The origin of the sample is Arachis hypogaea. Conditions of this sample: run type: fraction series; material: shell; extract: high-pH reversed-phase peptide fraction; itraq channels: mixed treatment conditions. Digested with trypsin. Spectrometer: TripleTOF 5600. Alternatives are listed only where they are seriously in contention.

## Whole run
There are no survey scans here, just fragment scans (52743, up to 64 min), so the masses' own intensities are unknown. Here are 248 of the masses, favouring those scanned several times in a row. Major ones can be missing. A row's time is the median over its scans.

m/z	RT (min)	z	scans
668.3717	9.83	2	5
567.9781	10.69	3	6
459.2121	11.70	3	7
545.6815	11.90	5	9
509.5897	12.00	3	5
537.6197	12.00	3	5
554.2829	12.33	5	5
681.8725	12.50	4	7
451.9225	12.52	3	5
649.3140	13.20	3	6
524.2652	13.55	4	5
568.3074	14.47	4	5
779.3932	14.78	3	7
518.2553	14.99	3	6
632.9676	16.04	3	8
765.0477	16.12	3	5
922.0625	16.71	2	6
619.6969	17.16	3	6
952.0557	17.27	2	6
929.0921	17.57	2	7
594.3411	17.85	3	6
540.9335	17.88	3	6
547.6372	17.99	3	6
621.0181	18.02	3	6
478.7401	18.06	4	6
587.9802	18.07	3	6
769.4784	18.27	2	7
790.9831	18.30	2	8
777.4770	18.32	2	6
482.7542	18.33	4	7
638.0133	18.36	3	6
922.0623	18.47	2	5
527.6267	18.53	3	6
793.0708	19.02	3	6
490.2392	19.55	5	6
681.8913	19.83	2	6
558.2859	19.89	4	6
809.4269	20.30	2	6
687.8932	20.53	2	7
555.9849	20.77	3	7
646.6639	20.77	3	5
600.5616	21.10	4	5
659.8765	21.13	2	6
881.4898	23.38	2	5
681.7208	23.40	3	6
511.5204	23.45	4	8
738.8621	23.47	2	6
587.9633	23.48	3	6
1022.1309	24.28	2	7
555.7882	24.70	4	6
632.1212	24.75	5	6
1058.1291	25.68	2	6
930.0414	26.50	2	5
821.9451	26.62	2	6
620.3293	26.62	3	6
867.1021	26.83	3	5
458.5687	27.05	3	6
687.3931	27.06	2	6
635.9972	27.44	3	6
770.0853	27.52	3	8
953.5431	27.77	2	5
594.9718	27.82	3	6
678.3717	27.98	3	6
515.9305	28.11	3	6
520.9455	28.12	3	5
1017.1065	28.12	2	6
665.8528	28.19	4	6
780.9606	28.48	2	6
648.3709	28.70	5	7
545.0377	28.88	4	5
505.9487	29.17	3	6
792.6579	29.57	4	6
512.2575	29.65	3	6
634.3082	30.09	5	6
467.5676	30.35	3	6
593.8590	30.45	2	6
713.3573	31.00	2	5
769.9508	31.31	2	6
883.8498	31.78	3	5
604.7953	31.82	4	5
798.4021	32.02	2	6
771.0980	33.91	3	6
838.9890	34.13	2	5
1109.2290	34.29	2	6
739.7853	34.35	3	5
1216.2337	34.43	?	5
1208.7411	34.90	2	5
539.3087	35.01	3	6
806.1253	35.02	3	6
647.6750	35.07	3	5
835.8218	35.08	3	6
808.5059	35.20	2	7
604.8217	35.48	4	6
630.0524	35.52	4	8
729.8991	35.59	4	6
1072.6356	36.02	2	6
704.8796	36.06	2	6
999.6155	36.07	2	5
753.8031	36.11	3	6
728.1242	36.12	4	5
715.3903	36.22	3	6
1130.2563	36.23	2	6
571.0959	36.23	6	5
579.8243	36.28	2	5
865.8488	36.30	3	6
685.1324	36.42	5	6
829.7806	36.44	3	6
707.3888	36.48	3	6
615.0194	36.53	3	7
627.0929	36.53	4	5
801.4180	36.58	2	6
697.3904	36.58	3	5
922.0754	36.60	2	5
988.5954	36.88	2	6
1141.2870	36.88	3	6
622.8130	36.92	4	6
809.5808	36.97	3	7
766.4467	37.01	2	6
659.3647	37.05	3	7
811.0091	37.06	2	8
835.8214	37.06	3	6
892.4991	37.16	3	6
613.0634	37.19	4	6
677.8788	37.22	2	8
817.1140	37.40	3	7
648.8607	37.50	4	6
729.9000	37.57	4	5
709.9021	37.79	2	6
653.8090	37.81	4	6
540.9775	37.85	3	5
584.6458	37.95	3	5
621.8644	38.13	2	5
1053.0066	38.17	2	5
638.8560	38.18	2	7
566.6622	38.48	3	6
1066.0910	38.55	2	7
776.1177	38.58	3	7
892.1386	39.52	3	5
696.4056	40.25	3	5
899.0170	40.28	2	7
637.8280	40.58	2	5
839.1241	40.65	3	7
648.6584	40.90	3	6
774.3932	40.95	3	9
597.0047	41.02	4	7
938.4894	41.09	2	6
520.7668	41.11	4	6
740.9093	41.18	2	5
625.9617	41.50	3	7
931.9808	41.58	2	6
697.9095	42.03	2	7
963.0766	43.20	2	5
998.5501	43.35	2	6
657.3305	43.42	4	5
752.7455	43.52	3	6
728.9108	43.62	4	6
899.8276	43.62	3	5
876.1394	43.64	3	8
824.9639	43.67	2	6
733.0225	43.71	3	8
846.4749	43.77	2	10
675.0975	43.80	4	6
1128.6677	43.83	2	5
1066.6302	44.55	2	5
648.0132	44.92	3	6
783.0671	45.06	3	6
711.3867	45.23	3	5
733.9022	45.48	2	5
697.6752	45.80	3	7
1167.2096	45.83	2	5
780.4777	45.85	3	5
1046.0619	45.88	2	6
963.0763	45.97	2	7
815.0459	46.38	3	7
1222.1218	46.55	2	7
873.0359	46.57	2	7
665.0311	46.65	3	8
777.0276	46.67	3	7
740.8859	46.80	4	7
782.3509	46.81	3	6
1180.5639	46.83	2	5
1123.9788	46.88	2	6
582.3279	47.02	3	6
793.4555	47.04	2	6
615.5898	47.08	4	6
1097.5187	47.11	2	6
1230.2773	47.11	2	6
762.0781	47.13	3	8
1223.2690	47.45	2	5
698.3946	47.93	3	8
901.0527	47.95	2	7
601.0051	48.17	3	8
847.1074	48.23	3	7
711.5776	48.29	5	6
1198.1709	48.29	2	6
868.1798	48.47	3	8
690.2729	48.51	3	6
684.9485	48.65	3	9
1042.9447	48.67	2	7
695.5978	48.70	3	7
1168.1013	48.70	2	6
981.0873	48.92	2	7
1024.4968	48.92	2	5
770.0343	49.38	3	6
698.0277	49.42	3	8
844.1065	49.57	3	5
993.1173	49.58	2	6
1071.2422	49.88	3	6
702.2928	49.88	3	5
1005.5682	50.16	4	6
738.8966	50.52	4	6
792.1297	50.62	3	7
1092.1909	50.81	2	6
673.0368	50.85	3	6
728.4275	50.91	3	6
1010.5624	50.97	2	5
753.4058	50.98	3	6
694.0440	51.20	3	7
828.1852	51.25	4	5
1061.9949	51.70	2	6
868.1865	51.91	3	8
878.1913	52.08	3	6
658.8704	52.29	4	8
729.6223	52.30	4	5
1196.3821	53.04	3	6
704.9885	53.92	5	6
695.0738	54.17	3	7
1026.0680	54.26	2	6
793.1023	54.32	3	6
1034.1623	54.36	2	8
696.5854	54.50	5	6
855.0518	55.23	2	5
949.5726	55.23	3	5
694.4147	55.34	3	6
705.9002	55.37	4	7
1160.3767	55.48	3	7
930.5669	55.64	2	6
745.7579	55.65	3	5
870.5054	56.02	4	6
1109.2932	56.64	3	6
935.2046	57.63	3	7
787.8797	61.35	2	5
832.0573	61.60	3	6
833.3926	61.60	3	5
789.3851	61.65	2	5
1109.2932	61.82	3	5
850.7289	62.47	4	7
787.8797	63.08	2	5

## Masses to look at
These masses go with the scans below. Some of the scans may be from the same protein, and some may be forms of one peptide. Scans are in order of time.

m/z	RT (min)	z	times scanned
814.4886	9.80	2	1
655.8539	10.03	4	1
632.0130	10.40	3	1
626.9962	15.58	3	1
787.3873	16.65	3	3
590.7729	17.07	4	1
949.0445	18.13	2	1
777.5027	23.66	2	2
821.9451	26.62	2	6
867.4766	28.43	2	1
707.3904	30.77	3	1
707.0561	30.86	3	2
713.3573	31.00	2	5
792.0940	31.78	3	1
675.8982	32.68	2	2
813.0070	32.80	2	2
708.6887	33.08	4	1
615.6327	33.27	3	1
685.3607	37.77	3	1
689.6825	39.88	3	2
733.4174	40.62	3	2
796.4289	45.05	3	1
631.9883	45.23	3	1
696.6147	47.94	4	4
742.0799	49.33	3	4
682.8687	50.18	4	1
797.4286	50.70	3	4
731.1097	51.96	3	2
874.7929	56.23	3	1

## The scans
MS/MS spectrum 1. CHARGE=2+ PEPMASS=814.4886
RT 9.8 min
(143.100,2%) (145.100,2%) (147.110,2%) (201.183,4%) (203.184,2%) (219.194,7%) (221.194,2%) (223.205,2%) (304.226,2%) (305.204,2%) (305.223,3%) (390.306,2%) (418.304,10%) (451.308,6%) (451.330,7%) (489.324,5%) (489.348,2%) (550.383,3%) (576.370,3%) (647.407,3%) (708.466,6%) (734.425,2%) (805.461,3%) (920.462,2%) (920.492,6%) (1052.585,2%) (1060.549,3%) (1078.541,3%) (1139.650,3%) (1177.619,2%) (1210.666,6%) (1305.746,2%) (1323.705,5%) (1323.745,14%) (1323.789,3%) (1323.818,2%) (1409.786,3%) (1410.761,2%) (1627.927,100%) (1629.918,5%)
Top hit: (itraq8)-LASASADGTVK(itraq8)
Certainty: confident, 99%
Next best: none in contention
Peak labels:
- y2 +VK(itraq8), 550.383
- y4 +GT, 708.466
- y8, 1052.585
- y10 +AS, 1210.666
- b1 +(itraq8)-L, 418.304
- b3 +AS, 576.370
- b4 +A, 647.407
- b5 +S, 734.425
- b6 +A, 805.461
- b7 +D, 920.492
- b10 +GTV, 1177.619
- b9-H2O, 1060.549
- a1, 390.306

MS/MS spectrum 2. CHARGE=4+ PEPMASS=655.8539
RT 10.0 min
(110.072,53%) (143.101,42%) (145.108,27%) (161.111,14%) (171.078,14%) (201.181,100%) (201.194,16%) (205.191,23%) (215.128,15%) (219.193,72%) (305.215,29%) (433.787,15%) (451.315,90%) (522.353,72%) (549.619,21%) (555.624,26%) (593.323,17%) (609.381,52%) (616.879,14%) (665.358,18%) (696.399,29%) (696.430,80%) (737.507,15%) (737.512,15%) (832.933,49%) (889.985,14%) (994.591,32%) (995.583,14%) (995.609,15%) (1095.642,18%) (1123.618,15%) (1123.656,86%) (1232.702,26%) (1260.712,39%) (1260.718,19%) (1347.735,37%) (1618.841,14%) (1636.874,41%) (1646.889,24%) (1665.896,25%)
Top hit: (itraq8)-K(itraq8)EEQHSTSELFSSAK(itraq8)
Certainty: confident, 99%
Next best: none in contention
Peak labels:
- y1 +K(itraq8), 451.315
- y2 +A, 522.353
- y3 +S, 609.381
- y4 +S, 696.430
- b1 +(itraq8)-K(itraq8), 737.512
- b2(2+) +E, 433.787
- b3 +E, 995.609
- b4 +Q, 1123.656
- b5 +H, 1260.718
- b6 +S, 1347.735
- b9(2+) +TSE, 832.933
- b9(3+), 555.624
- b10(3+) +L, 593.323
- b9-H2O, 1646.889
- Imm-H, 110.072
- whole tag, 305.215

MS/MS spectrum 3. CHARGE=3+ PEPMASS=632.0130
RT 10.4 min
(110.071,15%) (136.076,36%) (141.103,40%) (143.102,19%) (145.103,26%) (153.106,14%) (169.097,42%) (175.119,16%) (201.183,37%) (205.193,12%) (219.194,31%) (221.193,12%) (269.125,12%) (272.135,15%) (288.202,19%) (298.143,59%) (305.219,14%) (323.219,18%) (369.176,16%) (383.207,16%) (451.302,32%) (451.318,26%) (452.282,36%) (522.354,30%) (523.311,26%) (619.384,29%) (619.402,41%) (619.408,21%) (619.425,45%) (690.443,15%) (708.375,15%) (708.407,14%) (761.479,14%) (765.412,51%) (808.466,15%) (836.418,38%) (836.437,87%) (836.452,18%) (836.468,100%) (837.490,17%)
Top hit: (itraq8)-FAGQGAPAEAAPAK(itraq8)
Certainty: confident, 99%
Next best: none in contention
Peak labels:
- y1 +K(itraq8), 451.318
- y2 +A, 522.354
- y3 +P, 619.408
- y4 +A, 690.443
- y5 +A, 761.479
- b1 +(itraq8)-F, 452.282
- b2 +A, 523.311
- b4 +GQ, 708.407
- b5 +G, 765.412
- b6 +A, 836.452
- int APAE, 369.176

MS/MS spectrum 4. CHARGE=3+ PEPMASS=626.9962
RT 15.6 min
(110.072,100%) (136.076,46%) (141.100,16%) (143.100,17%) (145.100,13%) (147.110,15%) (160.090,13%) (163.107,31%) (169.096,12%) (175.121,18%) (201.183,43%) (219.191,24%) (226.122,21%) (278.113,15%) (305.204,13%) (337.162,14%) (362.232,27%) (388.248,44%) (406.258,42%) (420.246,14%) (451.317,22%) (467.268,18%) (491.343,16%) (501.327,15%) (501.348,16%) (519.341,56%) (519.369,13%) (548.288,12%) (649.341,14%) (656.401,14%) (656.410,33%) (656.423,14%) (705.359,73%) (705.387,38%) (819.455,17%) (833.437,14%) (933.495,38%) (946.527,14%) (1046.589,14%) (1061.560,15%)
Top hit: (itraq8)-TIHYNLQPQASFR
Certainty: confident, 99%
Next best: none in contention
Peak labels:
- y1 +R, 175.121
- y6, 705.359
- y7 +Q, 833.437
- y8 +L, 946.527
- b1 +(itraq8)-T, 406.258
- b2 +I, 519.341
- b3 +H, 656.401
- b4 +Y, 819.455
- b5 +N, 933.495
- b6 +L, 1046.589
- b2-H2O, 501.327
- a2, 491.343
- int YN, 278.113
- Imm-H, 110.072
- Imm-Y, 136.076

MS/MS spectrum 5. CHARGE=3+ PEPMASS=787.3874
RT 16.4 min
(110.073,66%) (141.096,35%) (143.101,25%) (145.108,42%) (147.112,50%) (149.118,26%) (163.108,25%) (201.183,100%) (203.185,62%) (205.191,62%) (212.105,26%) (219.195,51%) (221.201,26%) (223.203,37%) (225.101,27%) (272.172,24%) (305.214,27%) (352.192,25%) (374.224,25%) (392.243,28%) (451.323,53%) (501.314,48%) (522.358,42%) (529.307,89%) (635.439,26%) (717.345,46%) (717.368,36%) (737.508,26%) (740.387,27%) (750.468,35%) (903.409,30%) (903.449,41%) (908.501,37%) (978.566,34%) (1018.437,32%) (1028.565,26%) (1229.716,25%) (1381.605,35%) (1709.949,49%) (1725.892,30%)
Top hit: (itraq8)-SHPGGPAASEFDWGTGETPR
Certainty: probable, 90%
Next best: none in contention
Peak labels:
- y2 +PR, 272.172
- y7, 717.345
- y8 +W, 903.449
- y12, 1381.605
- b1 +(itraq8)-S, 392.243
- b2 +H, 529.307
- b5 +PGG, 740.387
- b7 +PA, 908.501
- a2, 501.314
- int PGG, 212.105
- Imm-H, 110.073
- whole tag, 305.214

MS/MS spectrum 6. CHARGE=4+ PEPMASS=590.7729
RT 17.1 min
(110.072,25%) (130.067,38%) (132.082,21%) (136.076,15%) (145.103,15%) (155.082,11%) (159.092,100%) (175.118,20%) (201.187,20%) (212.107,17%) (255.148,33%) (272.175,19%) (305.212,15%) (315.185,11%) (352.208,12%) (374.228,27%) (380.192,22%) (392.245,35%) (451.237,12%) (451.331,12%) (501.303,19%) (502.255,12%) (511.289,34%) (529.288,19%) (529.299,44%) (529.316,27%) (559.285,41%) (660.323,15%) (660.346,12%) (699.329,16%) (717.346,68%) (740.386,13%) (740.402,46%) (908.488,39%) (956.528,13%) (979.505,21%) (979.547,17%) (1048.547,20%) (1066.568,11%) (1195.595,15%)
Same neutral mass as scan 5, at another charge. Shared peaks include that scan's b1, b2, b5, b7, y2 and y7.
Top hit: (itraq8)-SHPGGPAASEFDWGTGETPR
Certainty: confident, 99%
Next best: none in contention
Peak labels:
- y1 +R, 175.118
- y2 +P, 272.175
- y4 +ET, 502.255
- y5 +G, 559.285
- y6 +T, 660.323
- y7 +G, 717.346
- b1 +(itraq8)-S, 392.245
- b2 +H, 529.299
- b5 +PGG, 740.402
- b7 +PA, 908.488
- b9 +AS, 1066.568
- b10 +E, 1195.595
- y2-NH3, 255.148
- y7-H2O, 699.329
- b2-H2O, 511.289
- b9-H2O, 1048.547
- a2, 501.303
- int PG, 155.082
- int PGGPA, 380.192
- Imm-H, 110.072
- Imm-W, 159.092
- whole tag, 305.212

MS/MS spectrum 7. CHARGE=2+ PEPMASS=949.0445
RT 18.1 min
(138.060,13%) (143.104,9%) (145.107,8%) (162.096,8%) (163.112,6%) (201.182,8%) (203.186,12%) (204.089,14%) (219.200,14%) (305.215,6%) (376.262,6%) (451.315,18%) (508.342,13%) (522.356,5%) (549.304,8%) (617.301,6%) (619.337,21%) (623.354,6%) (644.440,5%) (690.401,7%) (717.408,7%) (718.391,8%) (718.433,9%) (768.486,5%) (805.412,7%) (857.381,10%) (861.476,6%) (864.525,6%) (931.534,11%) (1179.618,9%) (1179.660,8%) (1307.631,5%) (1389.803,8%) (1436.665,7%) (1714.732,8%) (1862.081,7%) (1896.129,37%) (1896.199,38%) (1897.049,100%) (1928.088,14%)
Top hit: (itraq8)-ENAVPAQDVFAK(itraq8)
Certainty: likely, 75%
Next best: anything else (unlikely, 25%)
Peak labels:
- y1 +K(itraq8), 451.315
- y2 +A, 522.356
- y4 +VF, 768.486
- y8, 1179.660
- b3 +(itraq8)-ENA, 619.337
- b4 +V, 718.391
- a4, 690.401
- prec, 1897.049

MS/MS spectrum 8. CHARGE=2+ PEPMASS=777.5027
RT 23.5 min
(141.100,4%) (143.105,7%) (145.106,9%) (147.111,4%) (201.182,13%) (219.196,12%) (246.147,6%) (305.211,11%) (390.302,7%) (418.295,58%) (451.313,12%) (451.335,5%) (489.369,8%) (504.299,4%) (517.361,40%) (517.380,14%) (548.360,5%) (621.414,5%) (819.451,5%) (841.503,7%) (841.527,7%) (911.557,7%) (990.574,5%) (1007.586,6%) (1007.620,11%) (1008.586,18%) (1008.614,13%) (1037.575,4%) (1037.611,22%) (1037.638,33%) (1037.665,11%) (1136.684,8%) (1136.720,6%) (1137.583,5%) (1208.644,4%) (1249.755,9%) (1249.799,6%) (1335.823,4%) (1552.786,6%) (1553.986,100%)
Top hit: (itraq8)-LVPVGYGIK(itraq8)
Certainty: confident, 99%
Next best: none in contention
Peak labels:
- y1 +K(itraq8), 451.313
- y3 +GI, 621.414
- y5 +GY, 841.503
- y7 +PV, 1037.638
- y8 +V, 1136.684
- b1 +(itraq8)-L, 418.295
- b2 +V, 517.361
- b7, 990.574
- a1, 390.302
- a2, 489.369
- whole tag, 305.211

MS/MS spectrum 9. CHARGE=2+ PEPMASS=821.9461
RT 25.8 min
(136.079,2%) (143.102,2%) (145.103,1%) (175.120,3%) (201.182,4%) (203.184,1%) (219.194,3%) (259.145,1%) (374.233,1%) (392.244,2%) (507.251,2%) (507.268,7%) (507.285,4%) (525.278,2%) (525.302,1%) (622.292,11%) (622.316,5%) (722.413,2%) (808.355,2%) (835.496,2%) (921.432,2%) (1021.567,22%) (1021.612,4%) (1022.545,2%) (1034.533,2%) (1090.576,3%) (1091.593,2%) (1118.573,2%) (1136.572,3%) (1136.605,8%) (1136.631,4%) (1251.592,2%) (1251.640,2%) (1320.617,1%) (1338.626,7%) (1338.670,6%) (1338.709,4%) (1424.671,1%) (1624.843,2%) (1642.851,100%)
Top hit: (itraq8)-SDN(deam)GEILYGLTR
Certainty: probable, 90%
Next best: none in contention
Peak labels:
- y1 +R, 175.120
- y6, 722.413
- y7 +I, 835.496
- y9 +GE, 1021.567
- y10 +N(deam), 1136.605
- y11 +D, 1251.640
- b1 +(itraq8)-S, 392.244
- b2 +D, 507.268
- b3 +N(deam), 622.292
- b5 +GE, 808.355
- b6 +I, 921.432
- b7 +L, 1034.533
- y2-NH3, 259.145
- y10-H2O, 1118.573
- prec, 1642.851
- Imm-Y, 136.079

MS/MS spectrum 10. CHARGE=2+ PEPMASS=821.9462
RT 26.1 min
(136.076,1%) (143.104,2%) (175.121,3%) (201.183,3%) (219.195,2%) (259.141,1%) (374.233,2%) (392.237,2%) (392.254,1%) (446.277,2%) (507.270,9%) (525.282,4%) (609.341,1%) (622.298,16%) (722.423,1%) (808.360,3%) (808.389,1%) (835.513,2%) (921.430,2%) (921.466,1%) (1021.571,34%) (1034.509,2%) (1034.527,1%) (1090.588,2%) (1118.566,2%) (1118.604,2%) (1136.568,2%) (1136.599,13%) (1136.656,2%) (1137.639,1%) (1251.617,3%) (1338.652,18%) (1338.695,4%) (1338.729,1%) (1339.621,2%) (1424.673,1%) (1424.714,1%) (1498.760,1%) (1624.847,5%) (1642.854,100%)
Same precursor as scan 9 and at about the same time. Shared peaks include that scan's b6, b7, y1, y6, y7, y9, y10 and y11.
Top hit: (itraq8)-SDN(deam)GEILYGLTR
Certainty: probable, 90%
Next best: none in contention
Peak labels:
- y1 +R, 175.121
- y4 +GLT, 446.277
- y5 +Y, 609.341
- y6 +L, 722.423
- y7 +I, 835.513
- y9 +GE, 1021.571
- y10 +N(deam), 1136.599
- y11 +D, 1251.617
- b1 +(itraq8)-S, 392.237
- b2 +D, 507.270
- b3 +N(deam), 622.298
- b5 +GE, 808.360
- b6 +I, 921.430
- b7 +L, 1034.527
- y2-NH3, 259.141
- y10-H2O, 1118.566
- prec, 1642.854
- Imm-Y, 136.076

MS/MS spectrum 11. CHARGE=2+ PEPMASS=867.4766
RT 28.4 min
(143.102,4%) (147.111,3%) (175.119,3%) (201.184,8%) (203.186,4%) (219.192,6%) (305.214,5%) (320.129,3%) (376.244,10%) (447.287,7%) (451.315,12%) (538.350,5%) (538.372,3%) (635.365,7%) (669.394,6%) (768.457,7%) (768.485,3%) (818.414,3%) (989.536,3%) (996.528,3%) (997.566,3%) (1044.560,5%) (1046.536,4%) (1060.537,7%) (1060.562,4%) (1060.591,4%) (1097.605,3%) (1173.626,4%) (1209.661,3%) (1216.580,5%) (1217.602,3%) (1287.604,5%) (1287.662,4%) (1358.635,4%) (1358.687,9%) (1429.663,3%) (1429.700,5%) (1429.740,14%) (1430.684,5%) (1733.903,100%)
Top hit: (itraq8)-AAAGDQLEIWAER
Certainty: confident, 99%
Next best: none in contention
Peak labels:
- y1 +R, 175.119
- y8, 1044.560
- y10 +GD, 1216.580
- y12 +AA, 1358.687
- b1 +(itraq8)-A, 376.244
- b2 +A, 447.287
- b8, 1060.562
- b9 +I, 1173.626
- prec, 1733.903
- whole tag, 305.214

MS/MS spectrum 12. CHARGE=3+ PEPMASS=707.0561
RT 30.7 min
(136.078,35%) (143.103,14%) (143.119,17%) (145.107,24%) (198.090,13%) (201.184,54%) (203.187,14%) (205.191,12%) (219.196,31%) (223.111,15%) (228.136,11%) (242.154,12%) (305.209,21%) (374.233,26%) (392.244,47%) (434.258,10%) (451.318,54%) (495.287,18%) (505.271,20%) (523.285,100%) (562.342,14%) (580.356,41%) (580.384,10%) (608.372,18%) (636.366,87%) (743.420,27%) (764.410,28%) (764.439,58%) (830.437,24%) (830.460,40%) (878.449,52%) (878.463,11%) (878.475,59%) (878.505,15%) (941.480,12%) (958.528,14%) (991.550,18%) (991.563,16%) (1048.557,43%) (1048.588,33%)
Top hit: (itraq8)-SMLQNLGLQSYEK(itraq8)
Certainty: confident, 99%
Next best: none in contention
Peak labels:
- y1 +K(itraq8), 451.318
- y2 +E, 580.356
- y3 +Y, 743.420
- y4 +S, 830.460
- y5 +Q, 958.528
- b1 +(itraq8)-S, 392.244
- b2 +M, 523.285
- b3 +L, 636.366
- b4 +Q, 764.439
- b5 +N, 878.475
- b6 +L, 991.550
- b7 +G, 1048.588
- y2-H2O, 562.342
- y5-NH3, 941.480
- b2-H2O, 505.271
- a2, 495.287
- a3, 608.372
- int NL, 228.136
- Imm-Y, 136.078

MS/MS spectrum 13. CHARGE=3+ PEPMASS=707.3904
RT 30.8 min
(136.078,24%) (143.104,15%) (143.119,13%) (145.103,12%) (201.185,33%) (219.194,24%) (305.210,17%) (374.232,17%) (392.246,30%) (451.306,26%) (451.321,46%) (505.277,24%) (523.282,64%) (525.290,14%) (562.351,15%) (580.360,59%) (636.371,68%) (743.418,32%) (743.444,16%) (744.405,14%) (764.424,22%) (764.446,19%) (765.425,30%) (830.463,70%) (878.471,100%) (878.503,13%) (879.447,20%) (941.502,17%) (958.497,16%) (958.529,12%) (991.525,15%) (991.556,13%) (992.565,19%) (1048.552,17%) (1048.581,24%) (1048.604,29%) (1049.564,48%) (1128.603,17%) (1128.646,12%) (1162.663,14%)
Top hit: (itraq8)-SMLQNLGLQSYEK(itraq8) via the M+1 peak
Certainty: possible, 60%
Next best: anything else (possible, 40%)
Peak labels:
- y1 +K(itraq8), 451.321
- y2 +E, 580.360
- y3 +Y, 743.418
- y4 +S, 830.463
- y5 +Q, 958.529
- y7 +GL, 1128.603
- b1 +(itraq8)-S, 392.246
- b2 +M, 523.282
- b3 +L, 636.371
- b4 +Q, 764.424
- b5 +N, 878.471
- b6 +L, 991.556
- b7 +G, 1048.581
- y2-H2O, 562.351
- y5-NH3, 941.502
- b2-H2O, 505.277
- Imm-Y, 136.078
- b4 isotope, 765.425
- b6 isotope, 992.565

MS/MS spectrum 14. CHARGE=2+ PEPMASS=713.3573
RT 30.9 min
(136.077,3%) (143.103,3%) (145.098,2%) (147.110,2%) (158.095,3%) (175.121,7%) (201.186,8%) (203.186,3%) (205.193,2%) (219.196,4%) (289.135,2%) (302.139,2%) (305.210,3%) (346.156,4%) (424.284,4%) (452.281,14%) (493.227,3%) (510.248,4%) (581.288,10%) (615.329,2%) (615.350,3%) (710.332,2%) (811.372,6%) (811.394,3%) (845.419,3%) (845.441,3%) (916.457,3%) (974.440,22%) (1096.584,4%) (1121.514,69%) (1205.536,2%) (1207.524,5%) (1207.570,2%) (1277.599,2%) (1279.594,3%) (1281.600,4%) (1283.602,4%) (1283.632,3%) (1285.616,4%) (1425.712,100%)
Top hit: (itraq8)-FYTEAFGMR
Certainty: confident, 99%
Next best: none in contention
Peak labels:
- y1 +R, 175.121
- y4 +FGM, 510.248
- y5 +A, 581.288
- y6 +E, 710.332
- y7 +T, 811.372
- y8 +Y, 974.440
- b1 +(itraq8)-F, 452.281
- b2 +Y, 615.350
- b4 +TE, 845.441
- b5 +A, 916.457
- y1-NH3, 158.095
- y2-NH3, 289.135
- y3-NH3, 346.156
- y4-NH3, 493.227
- a1, 424.284
- prec, 1425.712
- Imm-Y, 136.077
- whole tag, 305.210

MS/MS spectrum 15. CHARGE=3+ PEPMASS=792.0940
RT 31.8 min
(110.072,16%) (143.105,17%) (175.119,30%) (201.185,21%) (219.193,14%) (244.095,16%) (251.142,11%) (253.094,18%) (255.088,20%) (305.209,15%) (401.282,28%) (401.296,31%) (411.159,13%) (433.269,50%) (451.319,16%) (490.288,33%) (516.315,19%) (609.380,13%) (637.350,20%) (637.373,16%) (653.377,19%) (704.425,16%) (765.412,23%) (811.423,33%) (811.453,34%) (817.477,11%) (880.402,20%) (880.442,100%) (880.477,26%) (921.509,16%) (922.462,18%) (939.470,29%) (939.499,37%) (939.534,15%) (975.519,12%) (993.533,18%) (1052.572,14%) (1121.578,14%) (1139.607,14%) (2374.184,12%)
Top hit: (itraq8)-QGFQDIGANSLQSAHDLLR
Certainty: confident, 99%
Next best: none in contention
Peak labels:
- y1 +R, 175.119
- y3 +LL, 401.282
- y4 +D, 516.315
- y5 +H, 653.377
- y7 +SA, 811.453
- y8 +Q, 939.499
- y9 +L, 1052.572
- y10 +S, 1139.607
- b1 +(itraq8)-Q, 433.269
- b2 +G, 490.288
- b3 +F, 637.350
- b4 +Q, 765.412
- b5 +D, 880.442
- b6 +I, 993.533
- b8 +GA, 1121.578
- y8-NH3, 922.462
- b6-H2O, 975.519
- int HD, 253.094
- int SAHD, 411.159
- Imm-H, 110.072
- whole tag, 305.209

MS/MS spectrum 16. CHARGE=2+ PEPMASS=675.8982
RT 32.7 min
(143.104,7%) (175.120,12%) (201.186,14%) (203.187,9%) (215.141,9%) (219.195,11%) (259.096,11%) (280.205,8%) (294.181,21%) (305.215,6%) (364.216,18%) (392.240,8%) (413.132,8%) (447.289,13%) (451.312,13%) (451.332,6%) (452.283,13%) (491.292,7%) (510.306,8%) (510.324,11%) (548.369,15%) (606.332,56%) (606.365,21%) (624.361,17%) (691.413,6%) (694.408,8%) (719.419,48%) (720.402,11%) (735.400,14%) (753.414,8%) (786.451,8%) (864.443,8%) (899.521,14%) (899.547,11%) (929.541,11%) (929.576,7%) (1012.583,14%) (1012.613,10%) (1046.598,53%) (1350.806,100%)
Top hit: (itraq8)-FLEIQQLR
Certainty: confident, 98%
Next best: none in contention
Peak labels:
- y1 +R, 175.120
- y6, 786.451
- b1 +(itraq8)-F, 452.283
- b3 +LE, 694.408
- b6-NH3, 1046.598
- prec, 1350.806
- whole tag, 305.215

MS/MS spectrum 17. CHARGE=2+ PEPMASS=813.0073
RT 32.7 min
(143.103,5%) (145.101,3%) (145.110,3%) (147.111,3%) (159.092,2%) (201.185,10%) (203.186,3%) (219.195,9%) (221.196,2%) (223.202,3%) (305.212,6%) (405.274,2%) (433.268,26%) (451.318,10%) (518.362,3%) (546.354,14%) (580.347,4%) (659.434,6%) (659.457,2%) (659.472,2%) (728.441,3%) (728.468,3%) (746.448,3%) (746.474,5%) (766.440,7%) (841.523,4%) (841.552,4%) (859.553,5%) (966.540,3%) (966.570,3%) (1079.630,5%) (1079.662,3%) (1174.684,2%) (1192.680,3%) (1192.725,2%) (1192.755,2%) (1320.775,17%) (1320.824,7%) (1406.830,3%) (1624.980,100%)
Top hit: (itraq8)-QILSIWEK(itraq8)
Certainty: confident, 99%
Next best: none in contention
Peak labels:
- y1 +K(itraq8), 451.318
- y3 +WE, 766.440
- y5 +SI, 966.570
- y6 +L, 1079.630
- y7 +I, 1192.725
- b1 +(itraq8)-Q, 433.268
- b2 +I, 546.354
- b3 +L, 659.434
- b4 +S, 746.474
- b5 +I, 859.553
- b7 +WE, 1174.684
- b4-H2O, 728.468
- b5-H2O, 841.552
- a1, 405.274
- a2, 518.362
- prec, 1624.980
- Imm-W, 159.092
- whole tag, 305.212

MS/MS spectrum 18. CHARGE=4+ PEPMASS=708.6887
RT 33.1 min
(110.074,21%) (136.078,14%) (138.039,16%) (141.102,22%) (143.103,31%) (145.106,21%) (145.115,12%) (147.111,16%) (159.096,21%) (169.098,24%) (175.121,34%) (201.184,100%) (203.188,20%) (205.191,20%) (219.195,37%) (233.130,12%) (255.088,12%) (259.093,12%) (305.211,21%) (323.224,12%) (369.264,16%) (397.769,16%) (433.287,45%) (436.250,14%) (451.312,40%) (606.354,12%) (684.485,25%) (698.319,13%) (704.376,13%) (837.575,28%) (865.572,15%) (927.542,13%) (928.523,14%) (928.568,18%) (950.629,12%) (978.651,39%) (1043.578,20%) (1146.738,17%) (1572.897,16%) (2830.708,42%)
Top hit: (itraq8)-K(itraq8)GAIPALPK(itraq8)DEDVLALIR
Certainty: confident, 99%
Next best: none in contention
Peak labels:
- y1 +R, 175.121
- y6, 684.485
- y9 +DED, 1043.578
- y11 +PK(itraq8), 1572.897
- y14(2+) +PAL, 927.542
- b1(2+) +(itraq8)-K(itraq8), 369.264
- b2(2+) +G, 397.769
- b3 +A, 865.572
- b3(2+), 433.287
- b4 +I, 978.651
- b6 +PA, 1146.738
- a3, 837.575
- whole tag, 305.211

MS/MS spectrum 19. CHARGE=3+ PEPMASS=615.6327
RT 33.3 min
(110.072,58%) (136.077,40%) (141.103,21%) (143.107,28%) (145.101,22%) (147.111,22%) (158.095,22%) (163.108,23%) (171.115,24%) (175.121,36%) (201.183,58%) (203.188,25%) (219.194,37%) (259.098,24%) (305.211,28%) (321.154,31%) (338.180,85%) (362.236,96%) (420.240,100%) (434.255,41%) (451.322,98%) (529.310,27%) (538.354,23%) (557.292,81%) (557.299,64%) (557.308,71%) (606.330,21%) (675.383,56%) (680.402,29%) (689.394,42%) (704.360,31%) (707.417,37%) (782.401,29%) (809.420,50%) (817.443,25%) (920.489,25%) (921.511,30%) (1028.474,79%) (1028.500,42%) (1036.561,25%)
Top hit: (itraq8)-DHFLPTMFVDYR
Certainty: confident, 99%
Next best: none in contention
Peak labels:
- y1 +R, 175.121
- y2 +Y, 338.180
- y8, 1028.474
- b1 +(itraq8)-D, 420.240
- b2 +H, 557.299
- b3 +F, 704.360
- b4 +L, 817.443
- y1-NH3, 158.095
- y2-NH3, 321.154
- a2, 529.310
- Imm-H, 110.072
- Imm-Y, 136.077
- whole tag, 305.211

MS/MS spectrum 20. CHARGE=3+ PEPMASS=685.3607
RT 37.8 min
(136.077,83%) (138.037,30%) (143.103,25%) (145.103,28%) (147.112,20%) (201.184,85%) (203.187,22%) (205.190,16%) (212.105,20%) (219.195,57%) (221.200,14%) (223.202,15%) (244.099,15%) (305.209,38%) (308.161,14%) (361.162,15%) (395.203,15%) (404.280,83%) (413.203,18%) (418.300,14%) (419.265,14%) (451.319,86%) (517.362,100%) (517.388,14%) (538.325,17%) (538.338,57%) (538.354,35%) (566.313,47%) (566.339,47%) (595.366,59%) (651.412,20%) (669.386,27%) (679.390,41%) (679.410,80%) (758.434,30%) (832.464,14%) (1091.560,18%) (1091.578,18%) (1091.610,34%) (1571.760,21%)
Top hit: (itraq8)-GGFLPISDMYMSK(itraq8)
Certainty: confident, 99%
Next best: none in contention
Peak labels:
- y1 +K(itraq8), 451.319
- y2 +S, 538.354
- y3 +M, 669.386
- y4 +Y, 832.464
- b4, 679.410
- b8, 1091.610
- a3, 538.325
- a4, 651.412
- int PISD, 413.203
- Imm-Y, 136.077

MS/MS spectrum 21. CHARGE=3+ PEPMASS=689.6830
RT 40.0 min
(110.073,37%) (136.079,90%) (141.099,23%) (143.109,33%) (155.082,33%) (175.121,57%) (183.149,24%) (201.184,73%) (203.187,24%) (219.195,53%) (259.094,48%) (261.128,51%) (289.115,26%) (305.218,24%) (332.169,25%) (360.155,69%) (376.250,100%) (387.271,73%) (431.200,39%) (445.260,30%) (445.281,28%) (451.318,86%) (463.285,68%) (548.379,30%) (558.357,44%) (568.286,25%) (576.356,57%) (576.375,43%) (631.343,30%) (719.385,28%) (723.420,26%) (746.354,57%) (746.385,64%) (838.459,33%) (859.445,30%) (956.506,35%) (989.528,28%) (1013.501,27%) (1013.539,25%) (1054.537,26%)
Top hit: (itraq8)-ASLFDTDGPIDEDVLR
Certainty: confident, 99%
Next best: none in contention
Peak labels:
- y1 +R, 175.121
- y3 +VL, 387.271
- y5 +ED, 631.343
- y6 +D, 746.354
- y7 +I, 859.445
- y8 +P, 956.506
- y9 +G, 1013.539
- b1 +(itraq8)-A, 376.250
- b2 +S, 463.285
- b3 +L, 576.375
- b4 +F, 723.420
- b5 +D, 838.459
- b7 +TD, 1054.537
- b3-H2O, 558.357
- a3, 548.379

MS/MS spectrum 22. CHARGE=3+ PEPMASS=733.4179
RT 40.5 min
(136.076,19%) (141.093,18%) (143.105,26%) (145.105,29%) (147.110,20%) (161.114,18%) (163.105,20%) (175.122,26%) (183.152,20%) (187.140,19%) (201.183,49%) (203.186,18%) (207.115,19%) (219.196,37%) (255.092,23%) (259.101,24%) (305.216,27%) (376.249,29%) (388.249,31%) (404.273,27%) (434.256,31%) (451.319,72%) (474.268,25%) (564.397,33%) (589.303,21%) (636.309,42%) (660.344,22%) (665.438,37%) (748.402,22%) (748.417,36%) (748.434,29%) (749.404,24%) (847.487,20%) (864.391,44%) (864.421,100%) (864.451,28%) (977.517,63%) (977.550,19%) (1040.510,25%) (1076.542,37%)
Top hit: (itraq8)-ESDLDLVENTITLK(itraq8)
Certainty: confident, 99%
Next best: none in contention
Peak labels:
- y1 +K(itraq8), 451.319
- y2 +L, 564.397
- y3 +T, 665.438
- b1 +(itraq8)-E, 434.256
- b3 +SD, 636.309
- b4 +L, 749.404
- b5 +D, 864.421
- b6 +L, 977.517

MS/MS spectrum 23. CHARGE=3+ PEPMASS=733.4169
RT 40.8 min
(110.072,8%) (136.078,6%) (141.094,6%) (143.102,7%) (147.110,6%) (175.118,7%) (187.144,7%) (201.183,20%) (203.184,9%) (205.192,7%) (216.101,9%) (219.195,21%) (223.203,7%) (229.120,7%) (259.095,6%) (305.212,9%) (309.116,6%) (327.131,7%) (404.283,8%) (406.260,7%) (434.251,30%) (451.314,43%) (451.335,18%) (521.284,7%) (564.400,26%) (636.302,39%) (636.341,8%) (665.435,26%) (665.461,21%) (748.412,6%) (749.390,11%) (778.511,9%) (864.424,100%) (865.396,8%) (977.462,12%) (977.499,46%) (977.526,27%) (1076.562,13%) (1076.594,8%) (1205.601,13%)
The same precursor as scan 22 and at about the same time. Recurring here: that scan's b1, b3, b4, b5, b6, y1 and y2.
Top hit: (itraq8)-ESDLDLVENTITLK(itraq8)
Certainty: confident, 99%
Next best: none in contention
Peak labels:
- y1 +K(itraq8), 451.314
- y2 +L, 564.400
- y3 +T, 665.461
- y4 +I, 778.511
- b1 +(itraq8)-E, 434.251
- b2 +S, 521.284
- b3 +D, 636.302
- b4 +L, 749.390
- b5 +D, 864.424
- b6 +L, 977.499
- b7 +V, 1076.562
- b8 +E, 1205.601
- a1, 406.260
- whole tag, 305.212

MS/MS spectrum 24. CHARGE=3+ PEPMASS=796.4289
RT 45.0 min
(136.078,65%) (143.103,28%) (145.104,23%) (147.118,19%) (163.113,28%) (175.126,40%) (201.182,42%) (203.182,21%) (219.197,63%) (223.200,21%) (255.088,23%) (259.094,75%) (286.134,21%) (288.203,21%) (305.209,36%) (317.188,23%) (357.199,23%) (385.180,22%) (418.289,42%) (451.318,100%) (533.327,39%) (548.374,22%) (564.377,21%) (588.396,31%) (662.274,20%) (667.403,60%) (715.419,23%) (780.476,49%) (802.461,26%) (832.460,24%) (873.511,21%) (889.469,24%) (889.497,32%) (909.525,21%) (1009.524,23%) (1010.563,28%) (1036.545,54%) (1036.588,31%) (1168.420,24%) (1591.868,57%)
Top hit: (itraq8)-LVAEDGFLEVTEISEK(itraq8)
Certainty: confident, 99%
Next best: none in contention
Peak labels:
- y1 +K(itraq8), 451.318
- y3 +SE, 667.403
- y4 +I, 780.476
- y5 +E, 909.525
- y6 +T, 1010.563
- b1 +(itraq8)-L, 418.289
- b3 +VA, 588.396
- b5 +ED, 832.460
- b6 +G, 889.497
- b7 +F, 1036.545
- whole tag, 305.209

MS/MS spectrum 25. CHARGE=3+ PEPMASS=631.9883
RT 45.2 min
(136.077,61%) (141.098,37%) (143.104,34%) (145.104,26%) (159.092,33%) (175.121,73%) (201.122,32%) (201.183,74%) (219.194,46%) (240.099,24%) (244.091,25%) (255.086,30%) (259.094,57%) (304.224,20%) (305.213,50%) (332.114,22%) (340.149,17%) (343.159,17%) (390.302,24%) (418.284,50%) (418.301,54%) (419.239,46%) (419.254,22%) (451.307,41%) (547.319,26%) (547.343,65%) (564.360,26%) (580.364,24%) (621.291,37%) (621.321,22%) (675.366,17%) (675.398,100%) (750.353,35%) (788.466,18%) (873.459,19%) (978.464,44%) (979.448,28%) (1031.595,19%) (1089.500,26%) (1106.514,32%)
Top hit: (itraq8)-IEQIQDLESDMIR
Certainty: confident, 99%
Next best: none in contention
Peak labels:
- y1 +R, 175.121
- y3 +MI, 419.239
- y5 +SD, 621.291
- y6 +E, 750.353
- y8 +DL, 978.464
- y9 +Q, 1106.514
- b1 +(itraq8)-I, 418.301
- b2 +E, 547.343
- b3 +Q, 675.398
- y9-NH3, 1089.500
- a1, 390.302
- whole tag, 305.213

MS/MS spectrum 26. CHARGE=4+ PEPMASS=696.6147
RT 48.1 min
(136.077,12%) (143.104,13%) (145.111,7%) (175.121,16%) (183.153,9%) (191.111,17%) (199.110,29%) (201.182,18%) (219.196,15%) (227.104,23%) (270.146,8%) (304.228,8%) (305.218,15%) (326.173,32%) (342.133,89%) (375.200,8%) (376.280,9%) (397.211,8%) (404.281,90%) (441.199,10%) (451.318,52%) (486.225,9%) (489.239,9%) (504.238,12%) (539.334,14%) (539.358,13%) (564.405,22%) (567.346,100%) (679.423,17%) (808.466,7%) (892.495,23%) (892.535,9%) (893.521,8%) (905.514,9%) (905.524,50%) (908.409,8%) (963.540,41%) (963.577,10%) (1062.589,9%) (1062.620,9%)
Top hit: (itraq8)-VYPLDAVFDNPEDVPEDIK(itraq8)
Certainty: confident, 99%
Next best: none in contention
Peak labels:
- y1 +K(itraq8), 451.318
- y2 +I, 564.405
- y3 +D, 679.423
- y4 +E, 808.466
- y5 +P, 905.524
- b1 +(itraq8)-V, 404.281
- b2 +Y, 567.346
- b5 +PLD, 892.495
- b6 +A, 963.540
- b7 +V, 1062.620
- a1, 376.280
- a2, 539.358
- int PE, 227.104
- int PLD, 326.173
- int PEDV, 441.199
- Imm-Y, 136.077

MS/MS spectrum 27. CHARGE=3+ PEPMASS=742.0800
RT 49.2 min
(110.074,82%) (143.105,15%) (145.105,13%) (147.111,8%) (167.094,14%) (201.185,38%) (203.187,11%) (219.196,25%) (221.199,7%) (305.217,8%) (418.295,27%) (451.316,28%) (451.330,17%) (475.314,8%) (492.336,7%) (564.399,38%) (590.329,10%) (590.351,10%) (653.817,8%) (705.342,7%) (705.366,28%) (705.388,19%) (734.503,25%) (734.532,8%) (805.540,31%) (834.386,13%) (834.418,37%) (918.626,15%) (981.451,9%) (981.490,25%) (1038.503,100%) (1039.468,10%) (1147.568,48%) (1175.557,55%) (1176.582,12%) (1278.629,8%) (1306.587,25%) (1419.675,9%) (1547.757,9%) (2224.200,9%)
Top hit: (itraq8)-LGDDEFGHMLAGILK(itraq8)
Certainty: confident, 99%
Next best: none in contention
Peak labels:
- y1 +K(itraq8), 451.316
- y2 +L, 564.399
- y4 +GI, 734.503
- y5 +A, 805.540
- y6 +L, 918.626
- b1 +(itraq8)-L, 418.295
- b2 +G, 475.314
- b3 +D, 590.351
- b4 +D, 705.366
- b5 +E, 834.418
- b6 +F, 981.490
- b7 +G, 1038.503
- b8 +H, 1175.557
- b9 +M, 1306.587
- b9(2+), 653.817
- b10 +L, 1419.675
- b12 +AG, 1547.757
- a8, 1147.568
- Imm-H, 110.074

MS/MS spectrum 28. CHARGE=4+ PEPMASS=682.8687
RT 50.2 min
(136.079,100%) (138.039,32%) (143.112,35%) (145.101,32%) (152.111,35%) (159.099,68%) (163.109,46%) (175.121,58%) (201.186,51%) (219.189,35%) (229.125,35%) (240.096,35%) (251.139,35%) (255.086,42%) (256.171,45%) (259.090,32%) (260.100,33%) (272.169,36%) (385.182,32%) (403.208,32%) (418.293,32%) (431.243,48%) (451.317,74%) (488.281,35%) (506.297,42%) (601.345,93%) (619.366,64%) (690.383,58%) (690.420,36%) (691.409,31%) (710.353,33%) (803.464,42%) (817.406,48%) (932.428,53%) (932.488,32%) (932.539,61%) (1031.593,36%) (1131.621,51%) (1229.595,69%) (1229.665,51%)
Top hit: (itraq8)-NSIALEQALAAIPSIDSEAVQQR
Certainty: confident, 99%
Next best: none in contention
Peak labels:
- y1 +R, 175.121
- y3 +QQ, 431.243
- y5 +AV, 601.345
- y7 +SE, 817.406
- y8 +D, 932.428
- y11 +PSI, 1229.595
- b2 +(itraq8)-NS, 506.297
- b3 +I, 619.366
- b4 +A, 690.420
- b6 +LE, 932.539
- b8 +QA, 1131.621
- b2-H2O, 488.281

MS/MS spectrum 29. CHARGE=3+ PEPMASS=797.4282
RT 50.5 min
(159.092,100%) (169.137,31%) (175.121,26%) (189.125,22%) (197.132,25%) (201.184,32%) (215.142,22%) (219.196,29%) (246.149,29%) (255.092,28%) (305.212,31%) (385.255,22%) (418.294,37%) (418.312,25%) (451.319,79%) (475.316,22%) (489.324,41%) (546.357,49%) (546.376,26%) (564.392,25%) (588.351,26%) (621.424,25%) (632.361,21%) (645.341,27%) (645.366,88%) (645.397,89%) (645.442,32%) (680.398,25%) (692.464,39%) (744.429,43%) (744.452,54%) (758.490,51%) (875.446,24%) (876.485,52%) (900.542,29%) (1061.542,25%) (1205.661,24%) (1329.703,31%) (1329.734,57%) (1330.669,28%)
Top hit: (itraq8)-LAGPGSLGADGEWMVGAAIGTR
Certainty: probable, 90%
Next best: none in contention
Peak labels:
- y1 +R, 175.121
- y6, 588.351
- y7 +G, 645.366
- y8 +V, 744.429
- y10 +WM, 1061.542
- b1 +(itraq8)-L, 418.294
- b2 +A, 489.324
- b3 +G, 546.357
- b7, 900.542
- b12, 1329.703
- Imm-W, 159.092
- whole tag, 305.212

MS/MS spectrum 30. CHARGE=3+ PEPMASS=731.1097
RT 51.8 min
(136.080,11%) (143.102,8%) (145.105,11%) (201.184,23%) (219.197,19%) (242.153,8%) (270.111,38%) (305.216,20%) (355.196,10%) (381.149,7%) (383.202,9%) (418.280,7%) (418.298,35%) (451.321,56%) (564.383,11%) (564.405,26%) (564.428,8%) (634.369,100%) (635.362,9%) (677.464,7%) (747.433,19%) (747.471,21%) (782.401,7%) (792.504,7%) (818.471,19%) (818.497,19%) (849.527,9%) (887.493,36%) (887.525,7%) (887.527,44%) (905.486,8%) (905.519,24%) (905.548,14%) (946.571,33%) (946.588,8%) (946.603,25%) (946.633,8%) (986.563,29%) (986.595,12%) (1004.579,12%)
Top hit: (itraq8)-ITDIASVLQPGDILK(itraq8)
Certainty: confident, 99%
Next best: none in contention
Peak labels:
- y1 +K(itraq8), 451.321
- y2 +L, 564.405
- y4 +DI, 792.504
- y5 +G, 849.527
- y6 +P, 946.588
- y14(2+), 887.525
- b1 +(itraq8)-I, 418.298
- b3 +TD, 634.369
- b5 +IA, 818.497
- b6 +S, 905.519
- b7 +V, 1004.579
- b7-H2O, 986.595
- int PGD, 270.111

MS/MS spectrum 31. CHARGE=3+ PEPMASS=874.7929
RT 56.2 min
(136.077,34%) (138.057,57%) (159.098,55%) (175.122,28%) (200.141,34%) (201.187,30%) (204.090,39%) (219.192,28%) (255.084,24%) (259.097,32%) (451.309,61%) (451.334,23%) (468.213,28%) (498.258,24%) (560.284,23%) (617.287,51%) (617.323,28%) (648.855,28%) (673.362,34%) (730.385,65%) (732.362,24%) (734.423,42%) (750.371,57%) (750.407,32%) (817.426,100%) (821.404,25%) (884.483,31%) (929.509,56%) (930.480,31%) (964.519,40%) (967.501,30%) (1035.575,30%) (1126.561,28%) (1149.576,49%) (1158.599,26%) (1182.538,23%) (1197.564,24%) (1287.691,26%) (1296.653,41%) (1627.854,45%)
Top hit: (itraq8)-SGWDATLNWEDILSLGEQQR
Certainty: probable, 90%
Next best: none in contention
Peak labels:
- y1 +R, 175.122
- y4 +EQQ, 560.284
- y6 +LG, 730.385
- y7 +S, 817.426
- y10 +DIL, 1158.599
- b4, 750.371
- b5 +A, 821.404
- b8 +TLN, 1149.576
- b3-H2O, 617.323
- b4-H2O, 732.362

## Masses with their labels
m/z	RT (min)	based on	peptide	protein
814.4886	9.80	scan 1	(itraq8)-LASASADGTVK(itraq8)	Enhancer of mRNA-decapping protein 4 WD40 repeat region domain-containing protein (A0A444ZD55)
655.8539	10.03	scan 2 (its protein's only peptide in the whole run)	(itraq8)-K(itraq8)EEQHSTSELFSSAK(itraq8)	Uncharacterized protein (A0A445B5K4) (rests on one peptide)
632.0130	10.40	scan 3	(itraq8)-FAGQGAPAEAAPAK(itraq8)	Translation elongation factor EF1B beta/delta subunit guanine nucleotide exchange domain-containing protein (A0A445A9D0)
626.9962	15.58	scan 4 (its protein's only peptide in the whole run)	(itraq8)-TIHYNLQPQASFR	malate dehydrogenase (A0A445AZS1) (rests on one peptide)
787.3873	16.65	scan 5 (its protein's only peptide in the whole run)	(itraq8)-SHPGGPAASEFDWGTGETPR	MBD domain-containing protein (A0A445AW10) (rests on one peptide)
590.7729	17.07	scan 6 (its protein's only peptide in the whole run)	(itraq8)-SHPGGPAASEFDWGTGETPR	MBD domain-containing protein (A0A445AW10) (rests on one peptide)
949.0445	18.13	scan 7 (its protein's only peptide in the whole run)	(itraq8)-ENAVPAQDVFAK(itraq8) (uncertain)	Agmatine deiminase (A0A445EJP7), if the peptide is right (rests on one peptide)
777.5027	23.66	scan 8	(itraq8)-LVPVGYGIK(itraq8)	Translation elongation factor EF1B beta/delta subunit guanine nucleotide exchange domain-containing protein (A0A445A9D0)
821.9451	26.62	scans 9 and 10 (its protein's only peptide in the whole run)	(itraq8)-SDN(deam)GEILYGLTR	O-methyltransferase domain-containing protein (A0A444Y6D7) (rests on one peptide)
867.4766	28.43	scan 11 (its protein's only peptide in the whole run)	(itraq8)-AAAGDQLEIWAER	SRP54-type proteins GTP-binding domain-containing protein (A0A445D2T7) (rests on one peptide)
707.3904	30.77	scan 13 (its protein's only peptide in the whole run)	(itraq8)-SMLQNLGLQSYEK(itraq8) via the M+1 peak (uncertain)	SAM domain-containing protein (A0A444X4N2), if the peptide is right (rests on one peptide)
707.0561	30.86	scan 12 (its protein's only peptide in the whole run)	(itraq8)-SMLQNLGLQSYEK(itraq8)	SAM domain-containing protein (A0A444X4N2) (rests on one peptide)
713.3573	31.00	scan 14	(itraq8)-FYTEAFGMR	a variant or close relative of Lactoylglutathione lyase (A0A445DJL0)
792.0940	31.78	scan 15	(itraq8)-QGFQDIGANSLQSAHDLLR	Inosine-5'-monophosphate dehydrogenase (A0A445EAD2)
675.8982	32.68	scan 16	(itraq8)-FLEIQQLR	Large ribosomal subunit protein uL1c (A0A445A701)
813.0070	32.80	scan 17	(itraq8)-QILSIWEK(itraq8)	fructokinase (A0A445BV50)
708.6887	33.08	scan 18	(itraq8)-K(itraq8)GAIPALPK(itraq8)DEDVLALIR	fructokinase (A0A445BV50)
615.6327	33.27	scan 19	(itraq8)-DHFLPTMFVDYR	Exocyst complex component Sec8 (A0A444XSD6)
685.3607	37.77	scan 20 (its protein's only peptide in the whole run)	(itraq8)-GGFLPISDMYMSK(itraq8)	Xylulose kinase (A0A445C8W8) (rests on one peptide)
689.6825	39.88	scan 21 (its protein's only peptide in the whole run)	(itraq8)-ASLFDTDGPIDEDVLR	Hexosyltransferase (A0A445B294) (rests on one peptide)
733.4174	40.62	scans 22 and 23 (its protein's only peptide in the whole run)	(itraq8)-ESDLDLVENTITLK(itraq8)	2-alkenal reductase (NADP(+)-dependent) (A0A445EIT0) (rests on one peptide)
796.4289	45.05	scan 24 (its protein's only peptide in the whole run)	(itraq8)-LVAEDGFLEVTEISEK(itraq8)	DNA topoisomerase (A0A445DKK9) (rests on one peptide)
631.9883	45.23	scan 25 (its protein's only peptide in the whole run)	(itraq8)-IEQIQDLESDMIR	Protein MOR1 (A0A444XT78) (rests on one peptide)
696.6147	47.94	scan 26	(itraq8)-VYPLDAVFDNPEDVPEDIK(itraq8)	ENR1-3
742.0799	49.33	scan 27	(itraq8)-LGDDEFGHMLAGILK(itraq8)	fructokinase (A0A445BV50)
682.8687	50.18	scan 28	(itraq8)-NSIALEQALAAIPSIDSEAVQQR	Exocyst complex component Sec8 (A0A444XSD6)
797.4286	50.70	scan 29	(itraq8)-LAGPGSLGADGEWMVGAAIGTR	Inosine-5'-monophosphate dehydrogenase (A0A445EAD2)
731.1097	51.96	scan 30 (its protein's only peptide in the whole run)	(itraq8)-ITDIASVLQPGDILK(itraq8)	Small ribosomal subunit protein bS1c (A0A444ZEA1) (rests on one peptide)
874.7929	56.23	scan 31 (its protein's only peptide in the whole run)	(itraq8)-SGWDATLNWEDILSLGEQQR	ABC transporter D family member (A0A444X104) (rests on one peptide)

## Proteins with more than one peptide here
- Scans 3 and 8: 2 peptides of Translation elongation factor EF1B beta/delta subunit guanine nucleotide exchange domain-containing protein (Ahy_B03g068326, A0A445A9D0). These scans cover residues 78-91 and 171-179 of its 222 residues.
- Scans 15 and 29: 2 peptides of Inosine-5'-monophosphate dehydrogenase (Ahy_A02g006598, A0A445EAD2). These scans cover residues 223-244 and 455-473 of its 600 residues.
- Scans 17, 18 and 27: 3 peptides of fructokinase (Ahy_A08g039047, A0A445BV50). These scans cover residues 68-82, 192-199 and 311-328 of its 330 residues.
- Scans 19 and 28: 2 peptides of Exocyst complex component Sec8 (Ahy_B09g098885, A0A444XSD6). These scans cover residues 642-653 and 967-989 of its 1050 residues.